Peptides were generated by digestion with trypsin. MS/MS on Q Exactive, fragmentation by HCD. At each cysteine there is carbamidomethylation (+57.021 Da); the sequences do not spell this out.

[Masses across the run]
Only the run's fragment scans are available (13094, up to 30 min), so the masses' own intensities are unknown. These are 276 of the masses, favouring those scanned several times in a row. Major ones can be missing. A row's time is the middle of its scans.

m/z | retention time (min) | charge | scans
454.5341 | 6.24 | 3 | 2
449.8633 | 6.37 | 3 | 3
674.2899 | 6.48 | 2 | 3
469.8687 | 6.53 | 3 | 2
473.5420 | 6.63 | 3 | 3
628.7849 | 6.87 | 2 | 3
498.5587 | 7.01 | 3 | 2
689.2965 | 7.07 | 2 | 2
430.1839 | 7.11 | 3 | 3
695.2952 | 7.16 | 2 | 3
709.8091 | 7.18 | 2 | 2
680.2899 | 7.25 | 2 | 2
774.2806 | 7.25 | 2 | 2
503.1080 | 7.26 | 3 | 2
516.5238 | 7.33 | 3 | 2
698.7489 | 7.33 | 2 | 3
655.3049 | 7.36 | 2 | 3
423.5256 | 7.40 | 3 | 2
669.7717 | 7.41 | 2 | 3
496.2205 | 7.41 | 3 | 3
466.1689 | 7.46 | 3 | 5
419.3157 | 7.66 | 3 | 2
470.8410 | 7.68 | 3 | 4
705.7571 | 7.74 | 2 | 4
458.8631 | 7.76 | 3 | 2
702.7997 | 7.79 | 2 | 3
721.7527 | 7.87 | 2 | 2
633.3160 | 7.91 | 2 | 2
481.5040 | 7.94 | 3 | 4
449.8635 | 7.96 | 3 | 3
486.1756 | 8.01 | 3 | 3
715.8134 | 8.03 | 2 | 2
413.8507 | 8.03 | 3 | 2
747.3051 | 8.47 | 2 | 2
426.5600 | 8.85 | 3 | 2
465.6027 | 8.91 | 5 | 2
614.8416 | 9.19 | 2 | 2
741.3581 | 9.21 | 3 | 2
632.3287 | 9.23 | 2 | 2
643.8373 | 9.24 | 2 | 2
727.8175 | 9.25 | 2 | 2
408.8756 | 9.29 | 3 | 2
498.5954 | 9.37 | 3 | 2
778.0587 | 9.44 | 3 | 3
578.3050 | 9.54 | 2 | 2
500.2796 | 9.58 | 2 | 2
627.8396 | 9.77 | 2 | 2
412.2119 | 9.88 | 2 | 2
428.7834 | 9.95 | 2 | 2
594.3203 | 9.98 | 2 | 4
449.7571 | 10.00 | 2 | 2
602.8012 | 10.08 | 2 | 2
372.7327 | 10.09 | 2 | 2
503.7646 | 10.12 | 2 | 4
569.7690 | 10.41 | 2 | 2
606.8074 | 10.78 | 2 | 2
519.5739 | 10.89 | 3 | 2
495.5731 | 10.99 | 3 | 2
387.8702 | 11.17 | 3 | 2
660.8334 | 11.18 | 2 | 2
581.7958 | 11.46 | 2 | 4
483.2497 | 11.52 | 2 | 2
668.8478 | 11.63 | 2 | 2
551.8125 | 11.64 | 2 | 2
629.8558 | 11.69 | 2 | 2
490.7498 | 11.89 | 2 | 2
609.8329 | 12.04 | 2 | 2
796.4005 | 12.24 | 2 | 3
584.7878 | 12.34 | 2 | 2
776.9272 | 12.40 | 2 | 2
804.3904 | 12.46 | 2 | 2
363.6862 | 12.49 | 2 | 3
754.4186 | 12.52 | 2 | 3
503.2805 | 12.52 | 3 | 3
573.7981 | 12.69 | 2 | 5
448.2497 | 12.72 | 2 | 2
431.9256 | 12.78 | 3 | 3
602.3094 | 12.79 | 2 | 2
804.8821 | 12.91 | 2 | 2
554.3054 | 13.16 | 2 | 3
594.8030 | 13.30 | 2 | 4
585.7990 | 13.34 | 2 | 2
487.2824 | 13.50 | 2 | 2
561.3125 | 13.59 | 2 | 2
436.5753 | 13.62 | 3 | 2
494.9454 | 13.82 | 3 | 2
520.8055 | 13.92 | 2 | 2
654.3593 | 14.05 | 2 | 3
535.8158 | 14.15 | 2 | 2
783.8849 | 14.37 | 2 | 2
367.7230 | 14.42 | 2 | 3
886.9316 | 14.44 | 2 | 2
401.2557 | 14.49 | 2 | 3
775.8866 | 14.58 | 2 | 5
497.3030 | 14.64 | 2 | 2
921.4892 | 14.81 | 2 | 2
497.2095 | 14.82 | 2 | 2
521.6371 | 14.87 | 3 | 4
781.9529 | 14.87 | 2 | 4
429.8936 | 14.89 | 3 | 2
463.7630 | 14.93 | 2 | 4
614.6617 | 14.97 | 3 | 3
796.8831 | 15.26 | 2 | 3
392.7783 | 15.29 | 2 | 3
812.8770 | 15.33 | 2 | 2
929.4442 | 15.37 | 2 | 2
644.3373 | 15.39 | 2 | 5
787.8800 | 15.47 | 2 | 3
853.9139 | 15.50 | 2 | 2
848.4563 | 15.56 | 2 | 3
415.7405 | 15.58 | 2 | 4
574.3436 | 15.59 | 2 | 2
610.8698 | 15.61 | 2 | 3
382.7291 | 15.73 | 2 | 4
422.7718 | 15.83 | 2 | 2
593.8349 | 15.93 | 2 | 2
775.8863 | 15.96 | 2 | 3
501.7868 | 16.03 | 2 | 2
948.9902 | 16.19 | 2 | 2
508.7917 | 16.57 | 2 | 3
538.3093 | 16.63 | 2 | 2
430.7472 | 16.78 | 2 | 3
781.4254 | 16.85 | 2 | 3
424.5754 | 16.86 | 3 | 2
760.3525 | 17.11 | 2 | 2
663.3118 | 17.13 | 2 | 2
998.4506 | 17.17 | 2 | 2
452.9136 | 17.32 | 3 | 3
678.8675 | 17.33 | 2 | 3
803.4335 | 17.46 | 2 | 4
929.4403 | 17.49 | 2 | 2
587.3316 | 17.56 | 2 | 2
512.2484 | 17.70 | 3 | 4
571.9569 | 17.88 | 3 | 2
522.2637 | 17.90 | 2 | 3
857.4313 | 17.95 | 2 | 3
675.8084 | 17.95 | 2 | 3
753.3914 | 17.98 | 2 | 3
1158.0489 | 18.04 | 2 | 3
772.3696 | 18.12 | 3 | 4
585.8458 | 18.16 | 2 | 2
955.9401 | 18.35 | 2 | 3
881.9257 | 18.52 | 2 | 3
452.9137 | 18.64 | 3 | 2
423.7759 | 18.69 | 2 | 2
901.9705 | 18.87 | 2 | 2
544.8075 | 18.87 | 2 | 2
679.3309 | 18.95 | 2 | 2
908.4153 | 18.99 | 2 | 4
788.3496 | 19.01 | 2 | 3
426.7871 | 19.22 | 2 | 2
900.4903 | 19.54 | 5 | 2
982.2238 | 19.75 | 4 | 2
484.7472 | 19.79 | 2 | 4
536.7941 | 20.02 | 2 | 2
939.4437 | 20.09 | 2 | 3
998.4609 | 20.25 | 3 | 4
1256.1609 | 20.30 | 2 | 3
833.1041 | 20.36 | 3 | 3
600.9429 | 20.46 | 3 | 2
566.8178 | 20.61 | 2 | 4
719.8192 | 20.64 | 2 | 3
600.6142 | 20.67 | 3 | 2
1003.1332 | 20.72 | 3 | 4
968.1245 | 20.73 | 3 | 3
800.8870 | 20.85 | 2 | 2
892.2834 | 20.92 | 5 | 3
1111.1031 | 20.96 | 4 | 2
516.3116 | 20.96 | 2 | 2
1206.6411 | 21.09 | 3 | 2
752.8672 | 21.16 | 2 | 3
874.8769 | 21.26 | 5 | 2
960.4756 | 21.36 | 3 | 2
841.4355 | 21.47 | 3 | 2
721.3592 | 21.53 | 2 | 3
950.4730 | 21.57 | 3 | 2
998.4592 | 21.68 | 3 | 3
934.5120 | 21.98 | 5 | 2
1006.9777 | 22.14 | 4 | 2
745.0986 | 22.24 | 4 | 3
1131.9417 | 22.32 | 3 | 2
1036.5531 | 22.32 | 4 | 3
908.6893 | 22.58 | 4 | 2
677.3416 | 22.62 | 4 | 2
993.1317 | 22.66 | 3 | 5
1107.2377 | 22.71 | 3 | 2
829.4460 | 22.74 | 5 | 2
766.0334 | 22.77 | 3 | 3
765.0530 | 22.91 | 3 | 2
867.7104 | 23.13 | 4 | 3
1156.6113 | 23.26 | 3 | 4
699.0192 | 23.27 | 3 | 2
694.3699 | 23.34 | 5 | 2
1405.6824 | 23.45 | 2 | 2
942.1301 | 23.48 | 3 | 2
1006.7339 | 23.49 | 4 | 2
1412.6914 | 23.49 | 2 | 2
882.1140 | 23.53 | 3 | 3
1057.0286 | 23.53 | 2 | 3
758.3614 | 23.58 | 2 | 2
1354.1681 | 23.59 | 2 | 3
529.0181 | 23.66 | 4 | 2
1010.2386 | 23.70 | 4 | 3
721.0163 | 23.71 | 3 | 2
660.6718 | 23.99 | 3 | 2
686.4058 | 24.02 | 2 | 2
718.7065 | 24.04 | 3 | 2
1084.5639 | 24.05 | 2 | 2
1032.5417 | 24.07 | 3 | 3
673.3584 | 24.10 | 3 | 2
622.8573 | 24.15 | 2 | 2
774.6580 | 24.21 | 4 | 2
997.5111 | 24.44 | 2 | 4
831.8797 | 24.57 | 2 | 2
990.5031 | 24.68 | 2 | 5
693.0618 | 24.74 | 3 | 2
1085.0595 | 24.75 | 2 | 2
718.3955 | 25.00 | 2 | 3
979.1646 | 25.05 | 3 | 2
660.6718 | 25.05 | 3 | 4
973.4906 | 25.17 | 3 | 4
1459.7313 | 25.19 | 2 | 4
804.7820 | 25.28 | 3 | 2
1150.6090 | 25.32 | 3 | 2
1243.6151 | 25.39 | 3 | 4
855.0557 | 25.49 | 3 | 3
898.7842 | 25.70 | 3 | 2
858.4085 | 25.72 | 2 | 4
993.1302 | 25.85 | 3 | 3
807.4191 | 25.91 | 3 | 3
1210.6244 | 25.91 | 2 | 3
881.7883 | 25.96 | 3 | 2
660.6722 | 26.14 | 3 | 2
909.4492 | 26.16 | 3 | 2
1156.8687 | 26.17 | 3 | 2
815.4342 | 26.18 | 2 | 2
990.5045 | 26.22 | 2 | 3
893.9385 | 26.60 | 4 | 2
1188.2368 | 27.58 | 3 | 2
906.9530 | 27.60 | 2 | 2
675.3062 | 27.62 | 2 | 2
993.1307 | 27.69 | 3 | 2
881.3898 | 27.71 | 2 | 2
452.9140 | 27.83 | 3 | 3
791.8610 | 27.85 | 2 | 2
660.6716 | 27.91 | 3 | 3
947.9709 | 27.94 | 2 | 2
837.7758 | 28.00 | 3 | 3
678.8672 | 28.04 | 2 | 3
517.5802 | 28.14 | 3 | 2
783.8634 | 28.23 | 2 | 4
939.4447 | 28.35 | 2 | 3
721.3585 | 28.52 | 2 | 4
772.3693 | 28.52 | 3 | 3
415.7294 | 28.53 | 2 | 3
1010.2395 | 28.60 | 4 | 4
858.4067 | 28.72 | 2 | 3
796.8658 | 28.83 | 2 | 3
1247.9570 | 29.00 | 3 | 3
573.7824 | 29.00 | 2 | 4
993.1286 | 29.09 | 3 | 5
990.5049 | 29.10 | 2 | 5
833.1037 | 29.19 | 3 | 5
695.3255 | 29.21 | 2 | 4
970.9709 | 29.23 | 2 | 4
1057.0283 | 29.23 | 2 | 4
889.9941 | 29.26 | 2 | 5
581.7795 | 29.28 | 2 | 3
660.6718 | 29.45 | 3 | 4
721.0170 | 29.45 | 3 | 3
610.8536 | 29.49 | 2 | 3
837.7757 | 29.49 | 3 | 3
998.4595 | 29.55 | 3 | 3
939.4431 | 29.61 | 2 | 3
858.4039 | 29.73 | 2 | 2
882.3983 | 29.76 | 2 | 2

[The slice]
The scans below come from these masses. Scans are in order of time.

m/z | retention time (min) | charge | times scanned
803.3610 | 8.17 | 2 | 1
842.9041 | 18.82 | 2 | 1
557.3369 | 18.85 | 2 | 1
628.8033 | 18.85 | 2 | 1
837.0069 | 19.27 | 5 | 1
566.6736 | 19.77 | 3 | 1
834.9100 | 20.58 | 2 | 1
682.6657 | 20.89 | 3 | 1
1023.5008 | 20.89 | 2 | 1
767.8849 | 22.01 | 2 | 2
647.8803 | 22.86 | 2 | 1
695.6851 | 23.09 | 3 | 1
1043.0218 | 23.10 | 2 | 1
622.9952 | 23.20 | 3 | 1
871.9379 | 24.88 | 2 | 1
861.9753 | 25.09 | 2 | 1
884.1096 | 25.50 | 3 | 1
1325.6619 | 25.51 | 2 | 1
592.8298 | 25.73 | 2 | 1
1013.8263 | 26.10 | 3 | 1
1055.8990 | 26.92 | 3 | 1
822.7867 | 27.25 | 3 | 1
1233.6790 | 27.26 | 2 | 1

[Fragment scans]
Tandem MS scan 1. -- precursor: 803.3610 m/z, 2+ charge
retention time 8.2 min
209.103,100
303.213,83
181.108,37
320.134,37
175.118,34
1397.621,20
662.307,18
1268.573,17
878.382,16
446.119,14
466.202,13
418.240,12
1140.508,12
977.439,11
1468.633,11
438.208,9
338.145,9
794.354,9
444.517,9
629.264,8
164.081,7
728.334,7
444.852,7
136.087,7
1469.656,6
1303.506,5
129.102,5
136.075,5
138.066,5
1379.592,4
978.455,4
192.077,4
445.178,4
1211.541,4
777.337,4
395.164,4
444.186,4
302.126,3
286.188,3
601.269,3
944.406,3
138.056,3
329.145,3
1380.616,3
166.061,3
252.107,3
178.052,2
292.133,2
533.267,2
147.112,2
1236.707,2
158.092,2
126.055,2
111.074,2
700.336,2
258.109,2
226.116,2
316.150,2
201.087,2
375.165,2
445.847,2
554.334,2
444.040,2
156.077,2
Putative peptide: HAEGAYVTDEDDKR (prob. 99%)
Peak annotations:
m/z 136.075: immonium Y
m/z 158.092: y1-NH3
m/z 175.118: y1
m/z 181.108: a2
m/z 201.087: internal AE
m/z 209.103: b2
m/z 258.109: internal AEG
m/z 286.188: y2-NH3
m/z 303.213: y2
m/z 316.150: internal VTD
m/z 320.134: b3-H2O
m/z 329.145: internal AEGA
m/z 338.145: b3
m/z 395.164: b4
m/z 418.240: y3
m/z 438.208: a5
m/z 466.202: b5
m/z 533.267: y4
m/z 601.269: a6
m/z 629.264: b6
m/z 662.307: y5
m/z 700.336: a7
m/z 728.334: b7
m/z 777.337: y6
m/z 794.354: precursor-H2O²⁺
m/z 878.382: y7
m/z 944.406: b9
m/z 977.439: y8
m/z 1140.508: y9
m/z 1211.541: y10
m/z 1268.573: y11
m/z 1303.506: b12
m/z 1379.592: y12-H2O
m/z 1397.621: y12
m/z 1468.633: y13

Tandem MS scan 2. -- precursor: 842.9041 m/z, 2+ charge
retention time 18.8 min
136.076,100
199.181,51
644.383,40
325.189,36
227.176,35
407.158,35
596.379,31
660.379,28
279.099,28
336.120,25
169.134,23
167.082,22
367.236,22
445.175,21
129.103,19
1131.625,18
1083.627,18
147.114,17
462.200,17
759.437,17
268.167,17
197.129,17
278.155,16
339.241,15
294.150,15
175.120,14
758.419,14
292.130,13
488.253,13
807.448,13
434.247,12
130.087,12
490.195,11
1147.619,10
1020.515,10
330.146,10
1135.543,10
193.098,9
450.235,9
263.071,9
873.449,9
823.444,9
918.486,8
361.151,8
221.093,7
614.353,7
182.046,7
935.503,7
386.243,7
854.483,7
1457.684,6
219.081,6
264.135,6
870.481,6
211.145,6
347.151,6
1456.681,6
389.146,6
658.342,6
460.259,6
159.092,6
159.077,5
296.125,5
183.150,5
Putative peptide: AGYDM[Oxidation]PVQYPLGVMK (prob. 98%)
Peak annotations:
m/z 129.103: y1-H2O
m/z 130.087: y1-NH3
m/z 136.076: immonium Y
m/z 147.114: y1
m/z 264.135: a3
m/z 268.167: internal PLG
m/z 278.155: y2
m/z 292.130: b3
m/z 325.189: internal PVQ
m/z 336.120: internal GYD
m/z 367.236: internal PLGV
m/z 389.146: b4-H2O
m/z 407.158: b4
m/z 434.247: y4
m/z 488.253: internal PVQY
m/z 490.195: b5-CH4SO
m/z 644.383: y6
m/z 807.448: y7
m/z 918.486: y8-NH3
m/z 935.503: y8
m/z 1131.625: y10

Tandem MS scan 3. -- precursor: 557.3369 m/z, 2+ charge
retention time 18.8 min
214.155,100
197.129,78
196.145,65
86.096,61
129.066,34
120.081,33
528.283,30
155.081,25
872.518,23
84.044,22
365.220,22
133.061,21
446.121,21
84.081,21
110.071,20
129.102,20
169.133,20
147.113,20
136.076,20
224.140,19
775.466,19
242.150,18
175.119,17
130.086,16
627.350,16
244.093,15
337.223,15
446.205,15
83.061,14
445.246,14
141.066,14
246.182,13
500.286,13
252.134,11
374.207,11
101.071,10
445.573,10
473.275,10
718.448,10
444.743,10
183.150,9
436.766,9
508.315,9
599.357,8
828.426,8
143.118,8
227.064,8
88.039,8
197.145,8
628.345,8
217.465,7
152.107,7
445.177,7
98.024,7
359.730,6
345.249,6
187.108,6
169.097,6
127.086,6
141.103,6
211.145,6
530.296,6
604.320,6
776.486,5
Putative peptide: QLPGPLYVVK (prob. 99%)
Peak annotations:
m/z 84.044: immonium Q-NH3
m/z 84.081: immonium K-NH3
m/z 86.096: immonium L/I
m/z 101.071: a1
m/z 129.102: y1-H2O
m/z 130.086: y1-NH3
m/z 136.076: immonium Y
m/z 147.113: y1
m/z 214.155: a2
m/z 224.140: b2-H2O
m/z 242.150: b2
m/z 246.182: y2
m/z 252.134: internal PGP
m/z 345.249: y3
m/z 359.730: y6²⁺
m/z 365.220: internal LPGP
m/z 374.207: internal PLY
m/z 436.766: y8²⁺
m/z 473.275: internal PLYV
m/z 508.315: y4
m/z 528.283: internal PGPLY
m/z 627.350: internal PGPLYV
m/z 718.448: y6
m/z 775.466: y7
m/z 872.518: y8

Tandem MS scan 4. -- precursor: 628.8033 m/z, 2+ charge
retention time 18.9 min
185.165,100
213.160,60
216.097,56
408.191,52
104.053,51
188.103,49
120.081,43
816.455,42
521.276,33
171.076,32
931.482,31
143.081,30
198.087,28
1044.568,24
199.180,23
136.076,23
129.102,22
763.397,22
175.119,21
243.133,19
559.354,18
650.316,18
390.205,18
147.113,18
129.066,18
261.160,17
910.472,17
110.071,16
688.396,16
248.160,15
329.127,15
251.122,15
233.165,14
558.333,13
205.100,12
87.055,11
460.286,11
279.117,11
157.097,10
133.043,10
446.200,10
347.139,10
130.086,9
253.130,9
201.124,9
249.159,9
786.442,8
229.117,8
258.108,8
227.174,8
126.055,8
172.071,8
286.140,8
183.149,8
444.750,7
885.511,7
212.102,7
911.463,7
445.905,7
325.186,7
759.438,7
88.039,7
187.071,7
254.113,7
Putative peptide: NTMFLEICTK (prob. 99%)
Peak annotations:
m/z 87.055: a1
m/z 104.053: immonium M
m/z 120.081: immonium F
m/z 129.102: y1-H2O
m/z 130.086: y1-NH3
m/z 133.043: immonium C(cam)
m/z 147.113: y1
m/z 188.103: a2
m/z 198.087: b2-H2O
m/z 216.097: b2
m/z 248.160: y2
m/z 329.127: b3-H2O
m/z 347.139: b3
m/z 390.205: internal FLE
m/z 408.191: y3
m/z 521.276: y4
m/z 650.316: y5
m/z 763.397: y6
m/z 910.472: y7

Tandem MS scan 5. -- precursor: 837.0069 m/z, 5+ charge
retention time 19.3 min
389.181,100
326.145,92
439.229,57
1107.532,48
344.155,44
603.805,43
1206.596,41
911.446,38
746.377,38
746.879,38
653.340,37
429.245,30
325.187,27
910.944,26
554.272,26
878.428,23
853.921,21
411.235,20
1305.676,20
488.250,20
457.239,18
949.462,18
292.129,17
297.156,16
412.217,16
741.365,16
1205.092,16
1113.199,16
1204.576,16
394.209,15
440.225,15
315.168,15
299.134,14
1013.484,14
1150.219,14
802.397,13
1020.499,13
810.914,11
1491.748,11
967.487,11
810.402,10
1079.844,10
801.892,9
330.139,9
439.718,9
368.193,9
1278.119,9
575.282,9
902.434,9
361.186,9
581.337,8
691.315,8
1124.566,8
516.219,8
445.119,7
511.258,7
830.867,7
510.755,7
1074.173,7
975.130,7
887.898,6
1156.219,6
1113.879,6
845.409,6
Putative peptide: SQVAAESTAGLDQQFVGLDLKSSDNQNGGGNTESILHFVF (prob. 60%)
Peak annotations:
m/z 297.156: b3-H2O
m/z 315.168: b3
m/z 368.193: b4-H2O
m/z 412.217: y3
m/z 429.245: a5
m/z 439.229: b5-H2O
m/z 440.225: b5-NH3
m/z 457.239: b5
m/z 603.805: y10²⁺
m/z 746.377: y14²⁺
m/z 746.879: y14²⁺+i
m/z 801.892: y15-NH3²⁺
m/z 802.397: y15-NH3²⁺+i
m/z 810.402: y15²⁺
m/z 845.409: b9
m/z 902.434: b10
m/z 975.130: y27³⁺
m/z 1206.596: y10
m/z 1491.748: y14

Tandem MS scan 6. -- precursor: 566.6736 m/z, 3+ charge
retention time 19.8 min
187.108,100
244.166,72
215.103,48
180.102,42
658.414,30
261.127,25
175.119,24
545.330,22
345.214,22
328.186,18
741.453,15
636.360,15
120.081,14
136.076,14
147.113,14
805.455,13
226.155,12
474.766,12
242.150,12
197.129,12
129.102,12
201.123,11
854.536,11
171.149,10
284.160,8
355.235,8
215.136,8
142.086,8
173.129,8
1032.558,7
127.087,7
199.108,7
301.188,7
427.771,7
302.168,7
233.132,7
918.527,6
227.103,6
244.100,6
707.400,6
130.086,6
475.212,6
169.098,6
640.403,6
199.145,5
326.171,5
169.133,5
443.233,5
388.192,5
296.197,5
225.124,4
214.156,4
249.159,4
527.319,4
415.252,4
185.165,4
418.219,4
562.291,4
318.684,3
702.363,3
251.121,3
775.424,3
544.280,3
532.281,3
Putative peptide: VVIQLLPEVAPGHVAR (prob. 90%)
Peak annotations:
m/z 171.149: a2
m/z 175.119: y1
m/z 199.145: b2
m/z 233.132: y4-NH3²⁺
m/z 318.684: y6²⁺
m/z 636.360: y6
m/z 707.400: y7
m/z 1032.558: y10

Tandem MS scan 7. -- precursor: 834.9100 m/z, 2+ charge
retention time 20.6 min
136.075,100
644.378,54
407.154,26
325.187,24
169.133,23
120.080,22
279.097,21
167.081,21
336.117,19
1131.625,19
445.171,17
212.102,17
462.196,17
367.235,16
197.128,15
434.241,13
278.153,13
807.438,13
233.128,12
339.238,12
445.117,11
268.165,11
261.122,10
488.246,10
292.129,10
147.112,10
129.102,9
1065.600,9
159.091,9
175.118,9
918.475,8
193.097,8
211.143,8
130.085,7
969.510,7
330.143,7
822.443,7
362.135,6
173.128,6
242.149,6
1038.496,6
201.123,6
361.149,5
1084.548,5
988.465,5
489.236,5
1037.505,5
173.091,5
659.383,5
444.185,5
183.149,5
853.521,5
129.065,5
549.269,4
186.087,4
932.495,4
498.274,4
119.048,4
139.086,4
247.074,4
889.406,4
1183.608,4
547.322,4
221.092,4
Against scan 2, this peptide measures about 15.99 Da lighter. The peaks in common include that scan's b3, b4, y1, y2, y4, y6, y7 and y10.
Putative peptide: AGYDMPVQYPLGVMK (prob. 99%)
Peak annotations:
m/z 129.065: b2
m/z 129.102: y1-H2O
m/z 130.085: y1-NH3
m/z 136.075: immonium Y
m/z 147.112: y1
m/z 261.122: y2-NH3
m/z 268.165: internal PLG
m/z 278.153: y2
m/z 292.129: b3
m/z 325.187: internal PVQ
m/z 336.117: internal GYD
m/z 367.235: internal PLGV
m/z 407.154: b4
m/z 434.241: y4
m/z 488.246: internal PVQY
m/z 498.274: internal PLGVM
m/z 547.322: y5
m/z 644.378: y6
m/z 807.438: y7
m/z 918.475: y8-NH3
m/z 1131.625: y10

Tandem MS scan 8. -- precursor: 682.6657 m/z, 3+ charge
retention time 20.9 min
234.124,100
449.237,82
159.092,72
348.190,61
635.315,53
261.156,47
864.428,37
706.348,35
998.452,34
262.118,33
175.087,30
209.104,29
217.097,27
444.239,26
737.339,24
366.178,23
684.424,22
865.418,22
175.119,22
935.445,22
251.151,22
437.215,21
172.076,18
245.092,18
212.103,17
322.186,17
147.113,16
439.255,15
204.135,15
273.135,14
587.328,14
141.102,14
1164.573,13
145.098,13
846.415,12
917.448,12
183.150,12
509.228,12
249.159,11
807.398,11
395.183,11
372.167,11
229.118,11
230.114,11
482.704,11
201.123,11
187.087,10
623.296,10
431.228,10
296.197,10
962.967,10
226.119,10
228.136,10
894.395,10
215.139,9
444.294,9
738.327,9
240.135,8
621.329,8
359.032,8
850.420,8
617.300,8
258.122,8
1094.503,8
Putative peptide: NFNWAHLDIAGTAWTSGGK (prob. 99%)
Peak annotations:
m/z 147.113: y1
m/z 159.092: immonium W
m/z 201.123: internal LD-CO
m/z 204.135: y2
m/z 209.104: internal AH
m/z 212.103: internal AGT-H2O
m/z 229.118: internal LD
m/z 230.114: internal AGT
m/z 234.124: a2
m/z 245.092: b2-NH3
m/z 251.151: internal HL
m/z 258.122: internal WA
m/z 261.156: y3
m/z 262.118: b2
m/z 322.186: internal AHL
m/z 348.190: y4
m/z 366.178: internal HLD
m/z 372.167: internal NWA
m/z 395.183: internal WAH
m/z 431.228: y5-H2O
m/z 437.215: internal AHLD
m/z 449.237: y5
m/z 509.228: internal NWAH
m/z 617.300: y6-H2O
m/z 635.315: y6
m/z 706.348: y7
m/z 807.398: y8
m/z 846.415: y9-H2O
m/z 864.428: y9
m/z 865.418: b7-H2O
m/z 917.448: y10-H2O
m/z 935.445: y10
m/z 998.452: b8
m/z 1094.503: b9-NH3
m/z 1164.573: b10-H2O

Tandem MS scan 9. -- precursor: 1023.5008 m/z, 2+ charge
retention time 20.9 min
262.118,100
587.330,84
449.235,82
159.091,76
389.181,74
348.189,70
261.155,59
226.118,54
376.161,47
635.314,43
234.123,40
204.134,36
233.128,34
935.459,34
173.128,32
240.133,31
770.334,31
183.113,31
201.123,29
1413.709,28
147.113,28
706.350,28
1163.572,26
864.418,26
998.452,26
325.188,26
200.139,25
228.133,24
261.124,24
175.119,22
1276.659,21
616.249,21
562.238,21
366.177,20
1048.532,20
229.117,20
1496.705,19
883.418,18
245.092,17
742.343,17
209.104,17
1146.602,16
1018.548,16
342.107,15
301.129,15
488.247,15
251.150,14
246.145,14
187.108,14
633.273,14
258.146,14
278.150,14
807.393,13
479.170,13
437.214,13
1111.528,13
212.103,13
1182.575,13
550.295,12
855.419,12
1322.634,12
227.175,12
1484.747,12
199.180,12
Same neutral mass as scan 8, at another charge and at about the same time. Recurring here: scan 8's y3, y4, y5, y6, y7, y8, y9 and y10.
Putative peptide: NFNWAHLDIAGTAWTSGGK (prob. 90%)
Peak annotations:
m/z 147.113: y1
m/z 159.091: immonium W
m/z 187.108: y2-NH3
m/z 201.123: internal LD-CO
m/z 204.134: y2
m/z 209.104: internal AH
m/z 229.117: internal LD
m/z 234.123: a2
m/z 245.092: b2-NH3
m/z 251.150: internal HL
m/z 261.155: y3
m/z 262.118: b2
m/z 301.129: internal NW
m/z 348.189: y4
m/z 366.177: internal HLD
m/z 376.161: b3
m/z 437.214: internal AHLD
m/z 449.235: y5
m/z 562.238: b4
m/z 616.249: b5-NH3
m/z 633.273: b5
m/z 635.314: y6
m/z 706.350: y7
m/z 742.343: a6
m/z 770.334: b6
m/z 807.393: y8
m/z 855.419: a7
m/z 864.418: y9
m/z 883.418: b7
m/z 935.459: y10
m/z 998.452: b8
m/z 1048.532: y11
m/z 1111.528: b9
m/z 1163.572: y12
m/z 1182.575: b10
m/z 1276.659: y13
m/z 1322.634: b12-H2O
m/z 1413.709: y14
m/z 1484.747: y15

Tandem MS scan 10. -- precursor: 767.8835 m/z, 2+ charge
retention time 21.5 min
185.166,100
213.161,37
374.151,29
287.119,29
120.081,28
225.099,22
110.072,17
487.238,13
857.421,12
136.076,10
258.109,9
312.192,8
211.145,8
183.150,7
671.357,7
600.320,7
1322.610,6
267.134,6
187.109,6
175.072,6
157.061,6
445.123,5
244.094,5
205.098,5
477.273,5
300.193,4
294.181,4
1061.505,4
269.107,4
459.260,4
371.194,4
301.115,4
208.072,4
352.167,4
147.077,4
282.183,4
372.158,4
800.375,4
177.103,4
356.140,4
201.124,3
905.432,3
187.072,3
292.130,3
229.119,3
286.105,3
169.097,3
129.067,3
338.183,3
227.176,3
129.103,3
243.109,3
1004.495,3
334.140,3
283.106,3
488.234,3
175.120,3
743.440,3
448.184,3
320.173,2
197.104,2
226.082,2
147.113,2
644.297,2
Putative peptide: not identified

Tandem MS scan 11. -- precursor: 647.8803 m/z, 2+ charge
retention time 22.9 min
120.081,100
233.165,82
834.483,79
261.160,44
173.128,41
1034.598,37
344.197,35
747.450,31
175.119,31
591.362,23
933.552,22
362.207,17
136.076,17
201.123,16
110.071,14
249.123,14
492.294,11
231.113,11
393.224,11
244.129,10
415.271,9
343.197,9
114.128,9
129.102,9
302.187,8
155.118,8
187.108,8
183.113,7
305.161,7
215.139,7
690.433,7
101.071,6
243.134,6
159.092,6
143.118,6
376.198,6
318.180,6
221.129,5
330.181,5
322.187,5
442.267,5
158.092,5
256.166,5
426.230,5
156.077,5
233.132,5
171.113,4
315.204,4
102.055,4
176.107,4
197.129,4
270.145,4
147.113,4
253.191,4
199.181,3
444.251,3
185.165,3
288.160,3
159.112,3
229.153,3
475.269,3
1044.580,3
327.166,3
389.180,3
Putative peptide: IFTVSGVVVAFR (prob. 99%)
Peak annotations:
m/z 120.081: immonium F
m/z 143.118: internal VA-CO
m/z 158.092: y1-NH3
m/z 159.112: internal VS-CO
m/z 171.113: internal VA
m/z 173.128: internal TV-CO
m/z 175.119: y1
m/z 183.113: internal TV-H2O
m/z 187.108: internal VS
m/z 201.123: internal TV
m/z 221.129: internal FT-CO
m/z 231.113: internal FT-H2O
m/z 233.165: a2
m/z 244.129: internal VSG
m/z 249.123: internal FT
m/z 256.166: internal GVV
m/z 261.160: b2
m/z 305.161: y2-NH3
m/z 318.180: internal VAF
m/z 322.187: y2
m/z 343.197: internal VSGV
m/z 344.197: b3-H2O
m/z 362.207: b3
m/z 376.198: y3-NH3
m/z 393.224: y3
m/z 475.269: y4-NH3
m/z 492.294: y4
m/z 591.362: y5
m/z 690.433: y6
m/z 747.450: y7
m/z 834.483: y8
m/z 933.552: y9
m/z 1034.598: y10

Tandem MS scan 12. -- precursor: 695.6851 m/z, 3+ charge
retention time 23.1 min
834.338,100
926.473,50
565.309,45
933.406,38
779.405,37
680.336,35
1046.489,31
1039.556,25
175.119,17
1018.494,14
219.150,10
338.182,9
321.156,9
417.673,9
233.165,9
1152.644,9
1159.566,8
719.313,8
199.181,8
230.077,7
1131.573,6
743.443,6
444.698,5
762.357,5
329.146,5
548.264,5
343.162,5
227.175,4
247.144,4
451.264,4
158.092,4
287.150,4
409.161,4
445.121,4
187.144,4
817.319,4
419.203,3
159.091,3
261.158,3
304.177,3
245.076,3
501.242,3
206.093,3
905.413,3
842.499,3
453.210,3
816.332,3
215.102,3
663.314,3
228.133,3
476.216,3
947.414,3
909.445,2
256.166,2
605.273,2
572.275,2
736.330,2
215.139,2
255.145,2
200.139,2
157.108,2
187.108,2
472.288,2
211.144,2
Putative peptide: FRDEGNDVLLFVDNIYR (prob. 99%)
Peak annotations:
m/z 157.108: y1-H2O
m/z 158.092: y1-NH3
m/z 175.119: y1
m/z 187.108: internal DV-CO
m/z 199.181: internal LL-CO
m/z 200.139: internal NI-CO
m/z 215.102: internal DV
m/z 219.150: internal FV-CO
m/z 227.175: internal LL
m/z 228.133: internal NI
m/z 230.077: internal ND
m/z 233.165: internal LF-CO
m/z 245.076: internal DE
m/z 247.144: internal FV
m/z 261.158: internal LF
m/z 287.150: b2-NH3
m/z 304.177: b2
m/z 321.156: y2-NH3
m/z 329.146: internal NDV
m/z 338.182: y2
m/z 343.162: internal DNI
m/z 409.161: b7-NH3²⁺
m/z 417.673: b7²⁺
m/z 419.203: b3
m/z 451.264: y3
m/z 476.216: internal FVDN
m/z 565.309: y4
m/z 605.273: b5
m/z 663.314: y5-NH3
m/z 680.336: y5
m/z 719.313: b6
m/z 779.405: y6
m/z 816.332: b7-H2O
m/z 817.319: b7-NH3
m/z 834.338: b7
m/z 905.413: a8
m/z 909.445: y7-NH3
m/z 926.473: y7
m/z 933.406: b8
m/z 1018.494: a9
m/z 1039.556: y8
m/z 1046.489: b9
m/z 1131.573: a10
m/z 1152.644: y9
m/z 1159.566: b10

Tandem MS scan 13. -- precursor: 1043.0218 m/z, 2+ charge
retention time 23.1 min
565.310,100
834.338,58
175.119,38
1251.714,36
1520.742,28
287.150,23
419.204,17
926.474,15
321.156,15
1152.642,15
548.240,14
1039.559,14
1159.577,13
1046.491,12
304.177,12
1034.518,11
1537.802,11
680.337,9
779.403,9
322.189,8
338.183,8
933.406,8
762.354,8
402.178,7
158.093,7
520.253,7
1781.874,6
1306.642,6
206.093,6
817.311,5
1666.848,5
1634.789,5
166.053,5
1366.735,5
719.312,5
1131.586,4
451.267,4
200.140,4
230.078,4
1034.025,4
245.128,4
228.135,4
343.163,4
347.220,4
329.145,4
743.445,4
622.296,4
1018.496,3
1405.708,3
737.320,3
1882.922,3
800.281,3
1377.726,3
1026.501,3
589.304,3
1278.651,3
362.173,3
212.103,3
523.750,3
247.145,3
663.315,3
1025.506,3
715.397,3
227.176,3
Same neutral mass as scan 12, at another charge and at about the same time. Recurring here: that scan's y2, y3, y4, y5, y6, y7, y8 and y9.
Putative peptide: FRDEGNDVLLFVDNIYR (prob. 99%)
Peak annotations:
m/z 158.093: y1-NH3
m/z 175.119: y1
m/z 200.140: internal NI-CO
m/z 227.176: internal LL
m/z 228.135: internal NI
m/z 230.078: internal ND
m/z 247.145: internal FV
m/z 287.150: b2-NH3
m/z 304.177: b2
m/z 321.156: y2-NH3
m/z 329.145: internal NDV
m/z 338.183: y2
m/z 343.163: internal DNI
m/z 362.173: internal FVD
m/z 402.178: b3-NH3
m/z 419.204: b3
m/z 451.267: y3
m/z 523.750: b9²⁺
m/z 565.310: y4
m/z 663.315: y5-NH3
m/z 680.337: y5
m/z 719.312: b6
m/z 779.403: y6
m/z 817.311: b7-NH3
m/z 834.338: b7
m/z 926.474: y7
m/z 933.406: b8
m/z 1018.496: a9
m/z 1034.025: precursor-H2O²⁺
m/z 1034.518: precursor-NH3²⁺
m/z 1039.559: y8
m/z 1046.491: b9
m/z 1131.586: a10
m/z 1152.642: y9
m/z 1159.577: b10
m/z 1251.714: y10
m/z 1278.651: a11
m/z 1306.642: b11
m/z 1366.735: y11
m/z 1377.726: a12
m/z 1405.708: b12
m/z 1520.742: b13
m/z 1537.802: y13
m/z 1634.789: b14
m/z 1666.848: y14
m/z 1781.874: y15

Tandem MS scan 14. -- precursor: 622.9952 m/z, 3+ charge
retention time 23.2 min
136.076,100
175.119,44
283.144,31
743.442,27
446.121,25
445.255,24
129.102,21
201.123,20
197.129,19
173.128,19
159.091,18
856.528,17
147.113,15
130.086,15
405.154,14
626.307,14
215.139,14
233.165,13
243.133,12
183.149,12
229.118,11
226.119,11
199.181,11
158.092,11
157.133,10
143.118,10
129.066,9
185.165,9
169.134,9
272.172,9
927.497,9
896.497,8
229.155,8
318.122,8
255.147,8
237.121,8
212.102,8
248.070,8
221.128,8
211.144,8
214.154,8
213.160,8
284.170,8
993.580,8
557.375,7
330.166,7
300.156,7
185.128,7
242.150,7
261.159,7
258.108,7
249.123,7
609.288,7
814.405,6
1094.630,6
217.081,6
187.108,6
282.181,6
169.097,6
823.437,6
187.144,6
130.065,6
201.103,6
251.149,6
Putative peptide: YFTDIMTHLGTSIIPR at M+2 (prob. 90%)
Peak annotations:
m/z 136.076: immonium Y
m/z 158.092: y1-NH3
m/z 175.119: y1
m/z 255.147: y2-NH3
m/z 272.172: y2
m/z 283.144: a2
m/z 330.166: internal TDI
m/z 743.442: y7
m/z 856.528: y8
m/z 993.580: y9
m/z 1094.630: y10

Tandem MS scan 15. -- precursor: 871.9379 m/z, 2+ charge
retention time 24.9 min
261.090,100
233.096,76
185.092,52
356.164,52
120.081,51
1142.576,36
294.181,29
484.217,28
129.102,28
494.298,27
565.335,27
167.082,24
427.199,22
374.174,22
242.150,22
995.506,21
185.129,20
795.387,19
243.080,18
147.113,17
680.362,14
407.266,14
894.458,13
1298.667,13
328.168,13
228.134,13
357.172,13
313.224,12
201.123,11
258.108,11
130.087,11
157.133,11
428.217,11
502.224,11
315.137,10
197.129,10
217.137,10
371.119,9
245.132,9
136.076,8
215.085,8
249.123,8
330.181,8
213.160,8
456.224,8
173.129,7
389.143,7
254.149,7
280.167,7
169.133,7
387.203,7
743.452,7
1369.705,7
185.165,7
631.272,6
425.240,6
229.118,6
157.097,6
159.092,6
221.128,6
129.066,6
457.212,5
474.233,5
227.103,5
Putative peptide: no peptide assigned

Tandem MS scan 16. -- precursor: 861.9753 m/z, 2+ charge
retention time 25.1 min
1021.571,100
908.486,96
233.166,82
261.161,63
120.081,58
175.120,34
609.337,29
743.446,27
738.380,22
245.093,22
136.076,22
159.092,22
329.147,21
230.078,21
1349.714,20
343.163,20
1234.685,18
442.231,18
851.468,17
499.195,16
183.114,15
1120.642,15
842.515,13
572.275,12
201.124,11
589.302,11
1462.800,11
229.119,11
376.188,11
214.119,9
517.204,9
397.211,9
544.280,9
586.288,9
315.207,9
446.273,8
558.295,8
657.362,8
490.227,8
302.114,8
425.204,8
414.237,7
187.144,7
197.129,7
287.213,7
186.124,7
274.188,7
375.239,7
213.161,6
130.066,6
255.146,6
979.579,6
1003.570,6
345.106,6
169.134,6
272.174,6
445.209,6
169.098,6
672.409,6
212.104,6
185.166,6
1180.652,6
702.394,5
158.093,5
Putative peptide: IFIDNVLGLEYATVR (prob. 99%)
Peak annotations:
m/z 120.081: immonium F
m/z 136.076: immonium Y
m/z 158.093: y1-NH3
m/z 175.120: y1
m/z 183.114: internal TV-H2O
m/z 185.166: internal VL-CO
m/z 186.124: internal NV-CO
m/z 201.124: internal TV
m/z 213.161: internal VL
m/z 214.119: internal NV
m/z 229.119: internal ID
m/z 230.078: internal DN
m/z 233.166: a2
m/z 261.161: b2
m/z 274.188: y2
m/z 329.147: internal DNV
m/z 343.163: internal IDN
m/z 375.239: y3
m/z 376.188: internal FID
m/z 442.231: internal IDNV
m/z 446.273: y4
m/z 586.288: b5-NH3
m/z 609.337: y5
m/z 738.380: y6
m/z 851.468: y7
m/z 908.486: y8
m/z 1003.570: y9-H2O
m/z 1021.571: y9
m/z 1120.642: y10
m/z 1234.685: y11
m/z 1349.714: y12
m/z 1462.800: y13

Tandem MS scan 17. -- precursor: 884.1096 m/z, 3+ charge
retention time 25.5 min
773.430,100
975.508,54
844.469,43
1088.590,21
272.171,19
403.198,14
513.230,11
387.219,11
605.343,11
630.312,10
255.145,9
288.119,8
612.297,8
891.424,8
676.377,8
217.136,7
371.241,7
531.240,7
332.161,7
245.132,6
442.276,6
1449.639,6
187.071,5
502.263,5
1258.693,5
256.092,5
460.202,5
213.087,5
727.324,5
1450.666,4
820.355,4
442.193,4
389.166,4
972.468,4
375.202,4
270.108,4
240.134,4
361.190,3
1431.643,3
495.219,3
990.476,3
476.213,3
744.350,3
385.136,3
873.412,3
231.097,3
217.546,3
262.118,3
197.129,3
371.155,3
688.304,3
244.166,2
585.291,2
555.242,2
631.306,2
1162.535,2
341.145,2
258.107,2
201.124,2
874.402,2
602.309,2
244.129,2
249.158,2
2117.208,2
Putative peptide: TGETAAVNFVDGTEGLLMAPAYAVPR (prob. 98%)
Peak annotations:
m/z 187.071: internal GE
m/z 197.129: internal VP
m/z 213.087: internal ET-H2O
m/z 217.136: internal LM-CO
m/z 231.097: internal ET
m/z 240.134: internal APA
m/z 244.129: internal TAA
m/z 245.132: internal LM
m/z 255.145: y2-NH3
m/z 262.118: internal NF
m/z 270.108: b3-H2O
m/z 272.171: y2
m/z 288.119: b3
m/z 332.161: internal PAY
m/z 361.190: internal VNF
m/z 371.155: b4-H2O
m/z 371.241: y3
m/z 387.219: y7²⁺
m/z 389.166: b4
m/z 403.198: internal APAY
m/z 442.193: b5-H2O
m/z 442.276: y4
m/z 460.202: b5
m/z 476.213: internal NFVD
m/z 502.263: internal PAYAV
m/z 513.230: b6-H2O
m/z 531.240: b6
m/z 602.309: a7
m/z 605.343: y5
m/z 612.297: b7-H2O
m/z 630.312: b7
m/z 676.377: y6
m/z 727.324: b8-NH3
m/z 744.350: b8
m/z 773.430: y7
m/z 844.469: y8
m/z 873.412: b9-H2O
m/z 891.424: b9
m/z 972.468: b10-H2O
m/z 975.508: y9
m/z 1088.590: y10
m/z 1162.535: b12
m/z 1258.693: y12
m/z 1431.643: b15-H2O
m/z 1449.639: b15

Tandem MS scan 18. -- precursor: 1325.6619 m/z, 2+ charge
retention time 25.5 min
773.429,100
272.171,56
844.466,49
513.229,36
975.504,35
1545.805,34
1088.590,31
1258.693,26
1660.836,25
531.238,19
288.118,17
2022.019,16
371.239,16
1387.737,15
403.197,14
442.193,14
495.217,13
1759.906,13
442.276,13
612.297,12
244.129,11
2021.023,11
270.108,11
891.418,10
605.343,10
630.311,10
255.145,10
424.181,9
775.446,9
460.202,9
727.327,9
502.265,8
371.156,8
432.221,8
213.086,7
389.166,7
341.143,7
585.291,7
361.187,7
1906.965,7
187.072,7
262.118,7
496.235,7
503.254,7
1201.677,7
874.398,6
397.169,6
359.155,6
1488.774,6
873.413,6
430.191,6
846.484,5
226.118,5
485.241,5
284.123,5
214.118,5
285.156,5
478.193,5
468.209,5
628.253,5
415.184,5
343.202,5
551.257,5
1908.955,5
The same neutral mass as scan 17, in a different charge state and at about the same time. Recurring here: scan 17's y3, y4, y5, y7, y8, y9, y10 and y12.
Putative peptide: TGETAAVNFVDGTEGLLMAPAYAVPR (prob. 99%)
Peak annotations:
m/z 187.072: internal GE
m/z 214.118: internal VN
m/z 226.118: internal TAA-H2O
m/z 244.129: internal TAA
m/z 255.145: y2-NH3
m/z 262.118: internal NF
m/z 270.108: b3-H2O
m/z 272.171: y2
m/z 285.156: internal AVN
m/z 288.118: b3
m/z 359.155: internal GETA
m/z 361.187: internal VNF
m/z 371.156: b4-H2O
m/z 371.239: y3
m/z 389.166: b4
m/z 403.197: internal APAY
m/z 432.221: internal AVNF
m/z 442.193: b5-H2O
m/z 442.276: y4
m/z 460.202: b5
m/z 502.265: internal PAYAV
m/z 513.229: b6-H2O
m/z 531.238: b6
m/z 605.343: y5
m/z 612.297: b7-H2O
m/z 630.311: b7
m/z 727.327: b8-NH3
m/z 773.429: y7
m/z 844.466: y8
m/z 873.413: b9-H2O
m/z 874.398: b9-NH3
m/z 891.418: b9
m/z 975.504: y9
m/z 1088.590: y10
m/z 1201.677: y11
m/z 1258.693: y12
m/z 1387.737: y13
m/z 1488.774: y14
m/z 1545.805: y15
m/z 1660.836: y16
m/z 1759.906: y17
m/z 1906.965: y18
m/z 2021.023: y19
m/z 2022.019: y19+i

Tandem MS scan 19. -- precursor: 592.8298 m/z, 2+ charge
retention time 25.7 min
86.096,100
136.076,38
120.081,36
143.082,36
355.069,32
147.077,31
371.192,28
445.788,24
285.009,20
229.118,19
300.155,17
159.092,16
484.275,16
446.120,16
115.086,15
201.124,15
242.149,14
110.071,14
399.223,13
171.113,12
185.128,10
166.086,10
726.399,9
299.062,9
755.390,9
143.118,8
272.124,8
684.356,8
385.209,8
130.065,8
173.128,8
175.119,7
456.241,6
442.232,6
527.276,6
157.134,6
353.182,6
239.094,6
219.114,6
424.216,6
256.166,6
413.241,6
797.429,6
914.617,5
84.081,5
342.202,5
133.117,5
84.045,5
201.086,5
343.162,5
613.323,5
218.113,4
Putative peptide: IDIAAIEAAVAAG (prob. 99%)
Peak annotations:
m/z 84.045: immonium E-H2O
m/z 86.096: immonium L/I
m/z 147.077: y2
m/z 201.124: a2
m/z 218.113: y3
m/z 229.118: b2
m/z 242.149: internal AAV
m/z 256.166: internal IAA
m/z 272.124: internal EAA
m/z 300.155: internal DIA
m/z 342.202: b3
m/z 371.192: internal DIAA
m/z 385.209: internal AAIE
m/z 413.241: b4
m/z 484.275: b5
m/z 726.399: b7

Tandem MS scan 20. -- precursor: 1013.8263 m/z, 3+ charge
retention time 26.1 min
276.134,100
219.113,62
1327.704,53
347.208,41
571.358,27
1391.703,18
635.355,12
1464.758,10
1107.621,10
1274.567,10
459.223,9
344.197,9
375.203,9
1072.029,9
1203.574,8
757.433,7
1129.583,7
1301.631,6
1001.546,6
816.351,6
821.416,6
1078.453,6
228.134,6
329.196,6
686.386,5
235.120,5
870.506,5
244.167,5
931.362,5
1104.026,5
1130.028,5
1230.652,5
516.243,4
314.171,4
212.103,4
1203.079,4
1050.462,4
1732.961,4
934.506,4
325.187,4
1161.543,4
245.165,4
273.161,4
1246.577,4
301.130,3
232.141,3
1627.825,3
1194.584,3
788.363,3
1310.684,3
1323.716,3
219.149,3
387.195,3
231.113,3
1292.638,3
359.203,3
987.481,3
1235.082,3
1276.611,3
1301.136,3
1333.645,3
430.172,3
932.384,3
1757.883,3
Putative peptide: FAGVPVFN[Deamidated]GLTDEYHPTQMIADVLTM[Oxidation]R (prob. 90%)
Peak annotations:
m/z 212.103: y3²⁺
m/z 219.113: b2
m/z 228.134: internal AGV
m/z 276.134: b3
m/z 325.187: internal AGVP
m/z 344.197: internal PVF
m/z 347.208: a4
m/z 359.203: y3-CH4SO
m/z 375.203: b4
m/z 430.172: internal EYH
m/z 459.223: internal PVFN[Deamidated]
m/z 516.243: internal PVFN[Deamidated]G
m/z 571.358: y5-CH4SO
m/z 635.355: y5
m/z 686.386: y6-CH4SO
m/z 821.416: y7
m/z 870.506: y8-CH4SO
m/z 934.506: y8
m/z 1001.546: y9-CH4SO
m/z 1072.029: y19-CH4SO²⁺
m/z 1104.026: y19²⁺
m/z 1161.543: y20²⁺
m/z 1203.079: y21-CH4SO²⁺
m/z 1203.574: y21-CH4SO²⁺+i
m/z 1230.652: y11-CH4SO
m/z 1235.082: y21²⁺
m/z 1327.704: y12-CH4SO
m/z 1391.703: y12
m/z 1464.758: y13-CH4SO
m/z 1627.825: y14-CH4SO

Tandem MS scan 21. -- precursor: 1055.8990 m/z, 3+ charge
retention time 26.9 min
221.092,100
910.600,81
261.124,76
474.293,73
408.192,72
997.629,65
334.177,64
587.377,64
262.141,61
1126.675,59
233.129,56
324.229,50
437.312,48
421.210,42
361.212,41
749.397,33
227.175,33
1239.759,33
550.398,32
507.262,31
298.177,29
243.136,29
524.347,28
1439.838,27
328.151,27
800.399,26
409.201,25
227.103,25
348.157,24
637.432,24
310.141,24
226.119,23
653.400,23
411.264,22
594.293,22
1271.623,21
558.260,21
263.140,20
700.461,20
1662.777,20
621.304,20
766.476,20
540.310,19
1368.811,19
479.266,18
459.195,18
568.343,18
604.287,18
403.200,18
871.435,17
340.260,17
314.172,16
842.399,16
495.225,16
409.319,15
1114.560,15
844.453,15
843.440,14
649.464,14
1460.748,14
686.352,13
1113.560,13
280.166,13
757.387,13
Putative peptide: no confident match

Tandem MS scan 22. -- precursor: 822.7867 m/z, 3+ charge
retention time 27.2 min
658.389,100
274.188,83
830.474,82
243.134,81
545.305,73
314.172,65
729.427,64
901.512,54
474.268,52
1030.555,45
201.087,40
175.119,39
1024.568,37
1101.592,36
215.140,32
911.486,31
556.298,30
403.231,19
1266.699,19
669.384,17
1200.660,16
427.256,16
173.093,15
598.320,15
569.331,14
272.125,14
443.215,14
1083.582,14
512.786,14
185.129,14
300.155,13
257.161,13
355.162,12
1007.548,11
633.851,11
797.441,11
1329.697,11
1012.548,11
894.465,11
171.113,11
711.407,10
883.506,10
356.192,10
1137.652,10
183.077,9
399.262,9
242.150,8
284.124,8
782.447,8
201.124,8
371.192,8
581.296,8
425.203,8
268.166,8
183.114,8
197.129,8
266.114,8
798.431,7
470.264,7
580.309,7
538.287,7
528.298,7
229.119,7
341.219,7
Putative peptide: IEALELQNLLEVAEATAIAAEVR (prob. 99%)
Peak annotations:
m/z 171.113: internal VA
m/z 173.093: internal AT
m/z 175.119: y1
m/z 183.077: internal EA-H2O
m/z 185.129: internal AL
m/z 201.087: internal EA
m/z 201.124: internal EV-CO
m/z 215.140: a2
m/z 229.119: internal EV
m/z 242.150: internal LQ
m/z 243.134: b2
m/z 257.161: y2-NH3
m/z 272.125: internal AEA
m/z 274.188: y2
m/z 300.155: internal EVA
m/z 314.172: b3
m/z 341.219: internal NLL
m/z 356.192: internal LQN
m/z 371.192: internal ELQ
m/z 399.262: a4
m/z 403.231: y3
m/z 427.256: b4
m/z 443.215: internal EALE
m/z 470.264: internal NLLE
m/z 474.268: y4
m/z 538.287: b5-H2O
m/z 545.305: y5
m/z 556.298: b5
m/z 658.389: y6
m/z 669.384: b6
m/z 729.427: y7
m/z 797.441: b7
m/z 830.474: y8
m/z 883.506: y9-H2O
m/z 894.465: b8-NH3
m/z 901.512: y9
m/z 911.486: b8
m/z 1007.548: b9-NH3
m/z 1012.548: y10-H2O
m/z 1024.568: b9
m/z 1030.555: y10
m/z 1083.582: y11-H2O
m/z 1101.592: y11
m/z 1137.652: b10
m/z 1200.660: y12
m/z 1266.699: b11
m/z 1329.697: y13

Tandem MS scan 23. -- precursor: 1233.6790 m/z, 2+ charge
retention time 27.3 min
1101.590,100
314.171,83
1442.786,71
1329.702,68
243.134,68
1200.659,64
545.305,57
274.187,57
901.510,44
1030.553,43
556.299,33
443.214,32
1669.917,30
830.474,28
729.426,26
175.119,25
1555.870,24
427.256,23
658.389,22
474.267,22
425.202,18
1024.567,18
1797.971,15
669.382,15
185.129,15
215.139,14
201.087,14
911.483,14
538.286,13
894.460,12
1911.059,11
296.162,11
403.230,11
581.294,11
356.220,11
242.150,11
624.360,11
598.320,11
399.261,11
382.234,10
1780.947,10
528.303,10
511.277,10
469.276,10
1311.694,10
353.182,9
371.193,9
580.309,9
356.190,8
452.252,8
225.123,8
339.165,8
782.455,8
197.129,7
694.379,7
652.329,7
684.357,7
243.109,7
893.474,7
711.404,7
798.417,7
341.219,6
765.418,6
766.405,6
The same neutral mass as scan 22, at another charge and at about the same time. Recurring here: scan 22's y6, y7, y8, y9, y10, y11, y12 and y13.
Putative peptide: IEALELQNLLEVAEATAIAAEVR (prob. 99%)
Peak annotations:
m/z 175.119: y1
m/z 185.129: internal AL
m/z 201.087: internal EA
m/z 215.139: a2
m/z 225.123: b2-H2O
m/z 242.150: internal LQ
m/z 243.109: internal QN
m/z 243.134: b2
m/z 274.187: y2
m/z 296.162: b3-H2O
m/z 314.171: b3
m/z 341.219: internal NLL
m/z 353.182: internal ELQ-H2O
m/z 356.220: internal LEL
m/z 371.193: internal ELQ
m/z 399.261: a4
m/z 403.230: y3
m/z 427.256: b4
m/z 443.214: internal EALE
m/z 469.276: internal LQNL
m/z 474.267: y4
m/z 528.303: a5
m/z 538.286: b5-H2O
m/z 545.305: y5
m/z 556.299: b5
m/z 658.389: y6
m/z 669.382: b6
m/z 729.426: y7
m/z 830.474: y8
m/z 893.474: b8-H2O
m/z 894.460: b8-NH3
m/z 901.510: y9
m/z 911.483: b8
m/z 1024.567: b9
m/z 1030.553: y10
m/z 1101.590: y11
m/z 1200.659: y12
m/z 1311.694: y13-H2O
m/z 1329.702: y13
m/z 1442.786: y14
m/z 1555.870: y15
m/z 1669.917: y16
m/z 1780.947: y17-NH3
m/z 1797.971: y17
m/z 1911.059: y18

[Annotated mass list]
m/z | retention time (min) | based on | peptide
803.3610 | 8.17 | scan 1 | HAEGAYVTDEDDKR
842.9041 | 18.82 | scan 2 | AGYDM[Oxidation]PVQYPLGVMK
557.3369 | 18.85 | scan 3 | QLPGPLYVVK
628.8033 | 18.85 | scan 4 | NTMFLEICTK
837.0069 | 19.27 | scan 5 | SQVAAESTAGLDQQFVGLDLKSSDNQNGGGNTESILHFVF (uncertain)
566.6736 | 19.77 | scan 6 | VVIQLLPEVAPGHVAR
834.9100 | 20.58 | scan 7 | AGYDMPVQYPLGVMK
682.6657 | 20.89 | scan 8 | NFNWAHLDIAGTAWTSGGK
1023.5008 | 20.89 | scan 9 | NFNWAHLDIAGTAWTSGGK
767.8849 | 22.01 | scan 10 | unknown
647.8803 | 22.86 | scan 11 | IFTVSGVVVAFR
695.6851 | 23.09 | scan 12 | FRDEGNDVLLFVDNIYR
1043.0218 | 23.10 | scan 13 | FRDEGNDVLLFVDNIYR
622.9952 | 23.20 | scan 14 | YFTDIMTHLGTSIIPR at M+2
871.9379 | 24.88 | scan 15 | unknown
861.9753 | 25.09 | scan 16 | IFIDNVLGLEYATVR
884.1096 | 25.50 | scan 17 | TGETAAVNFVDGTEGLLMAPAYAVPR
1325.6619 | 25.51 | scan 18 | TGETAAVNFVDGTEGLLMAPAYAVPR
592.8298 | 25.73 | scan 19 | IDIAAIEAAVAAG
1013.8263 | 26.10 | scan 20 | FAGVPVFN[Deamidated]GLTDEYHPTQMIADVLTM[Oxidation]R
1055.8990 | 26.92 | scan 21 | unknown
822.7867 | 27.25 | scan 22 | IEALELQNLLEVAEATAIAAEVR
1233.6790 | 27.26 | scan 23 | IEALELQNLLEVAEATAIAAEVR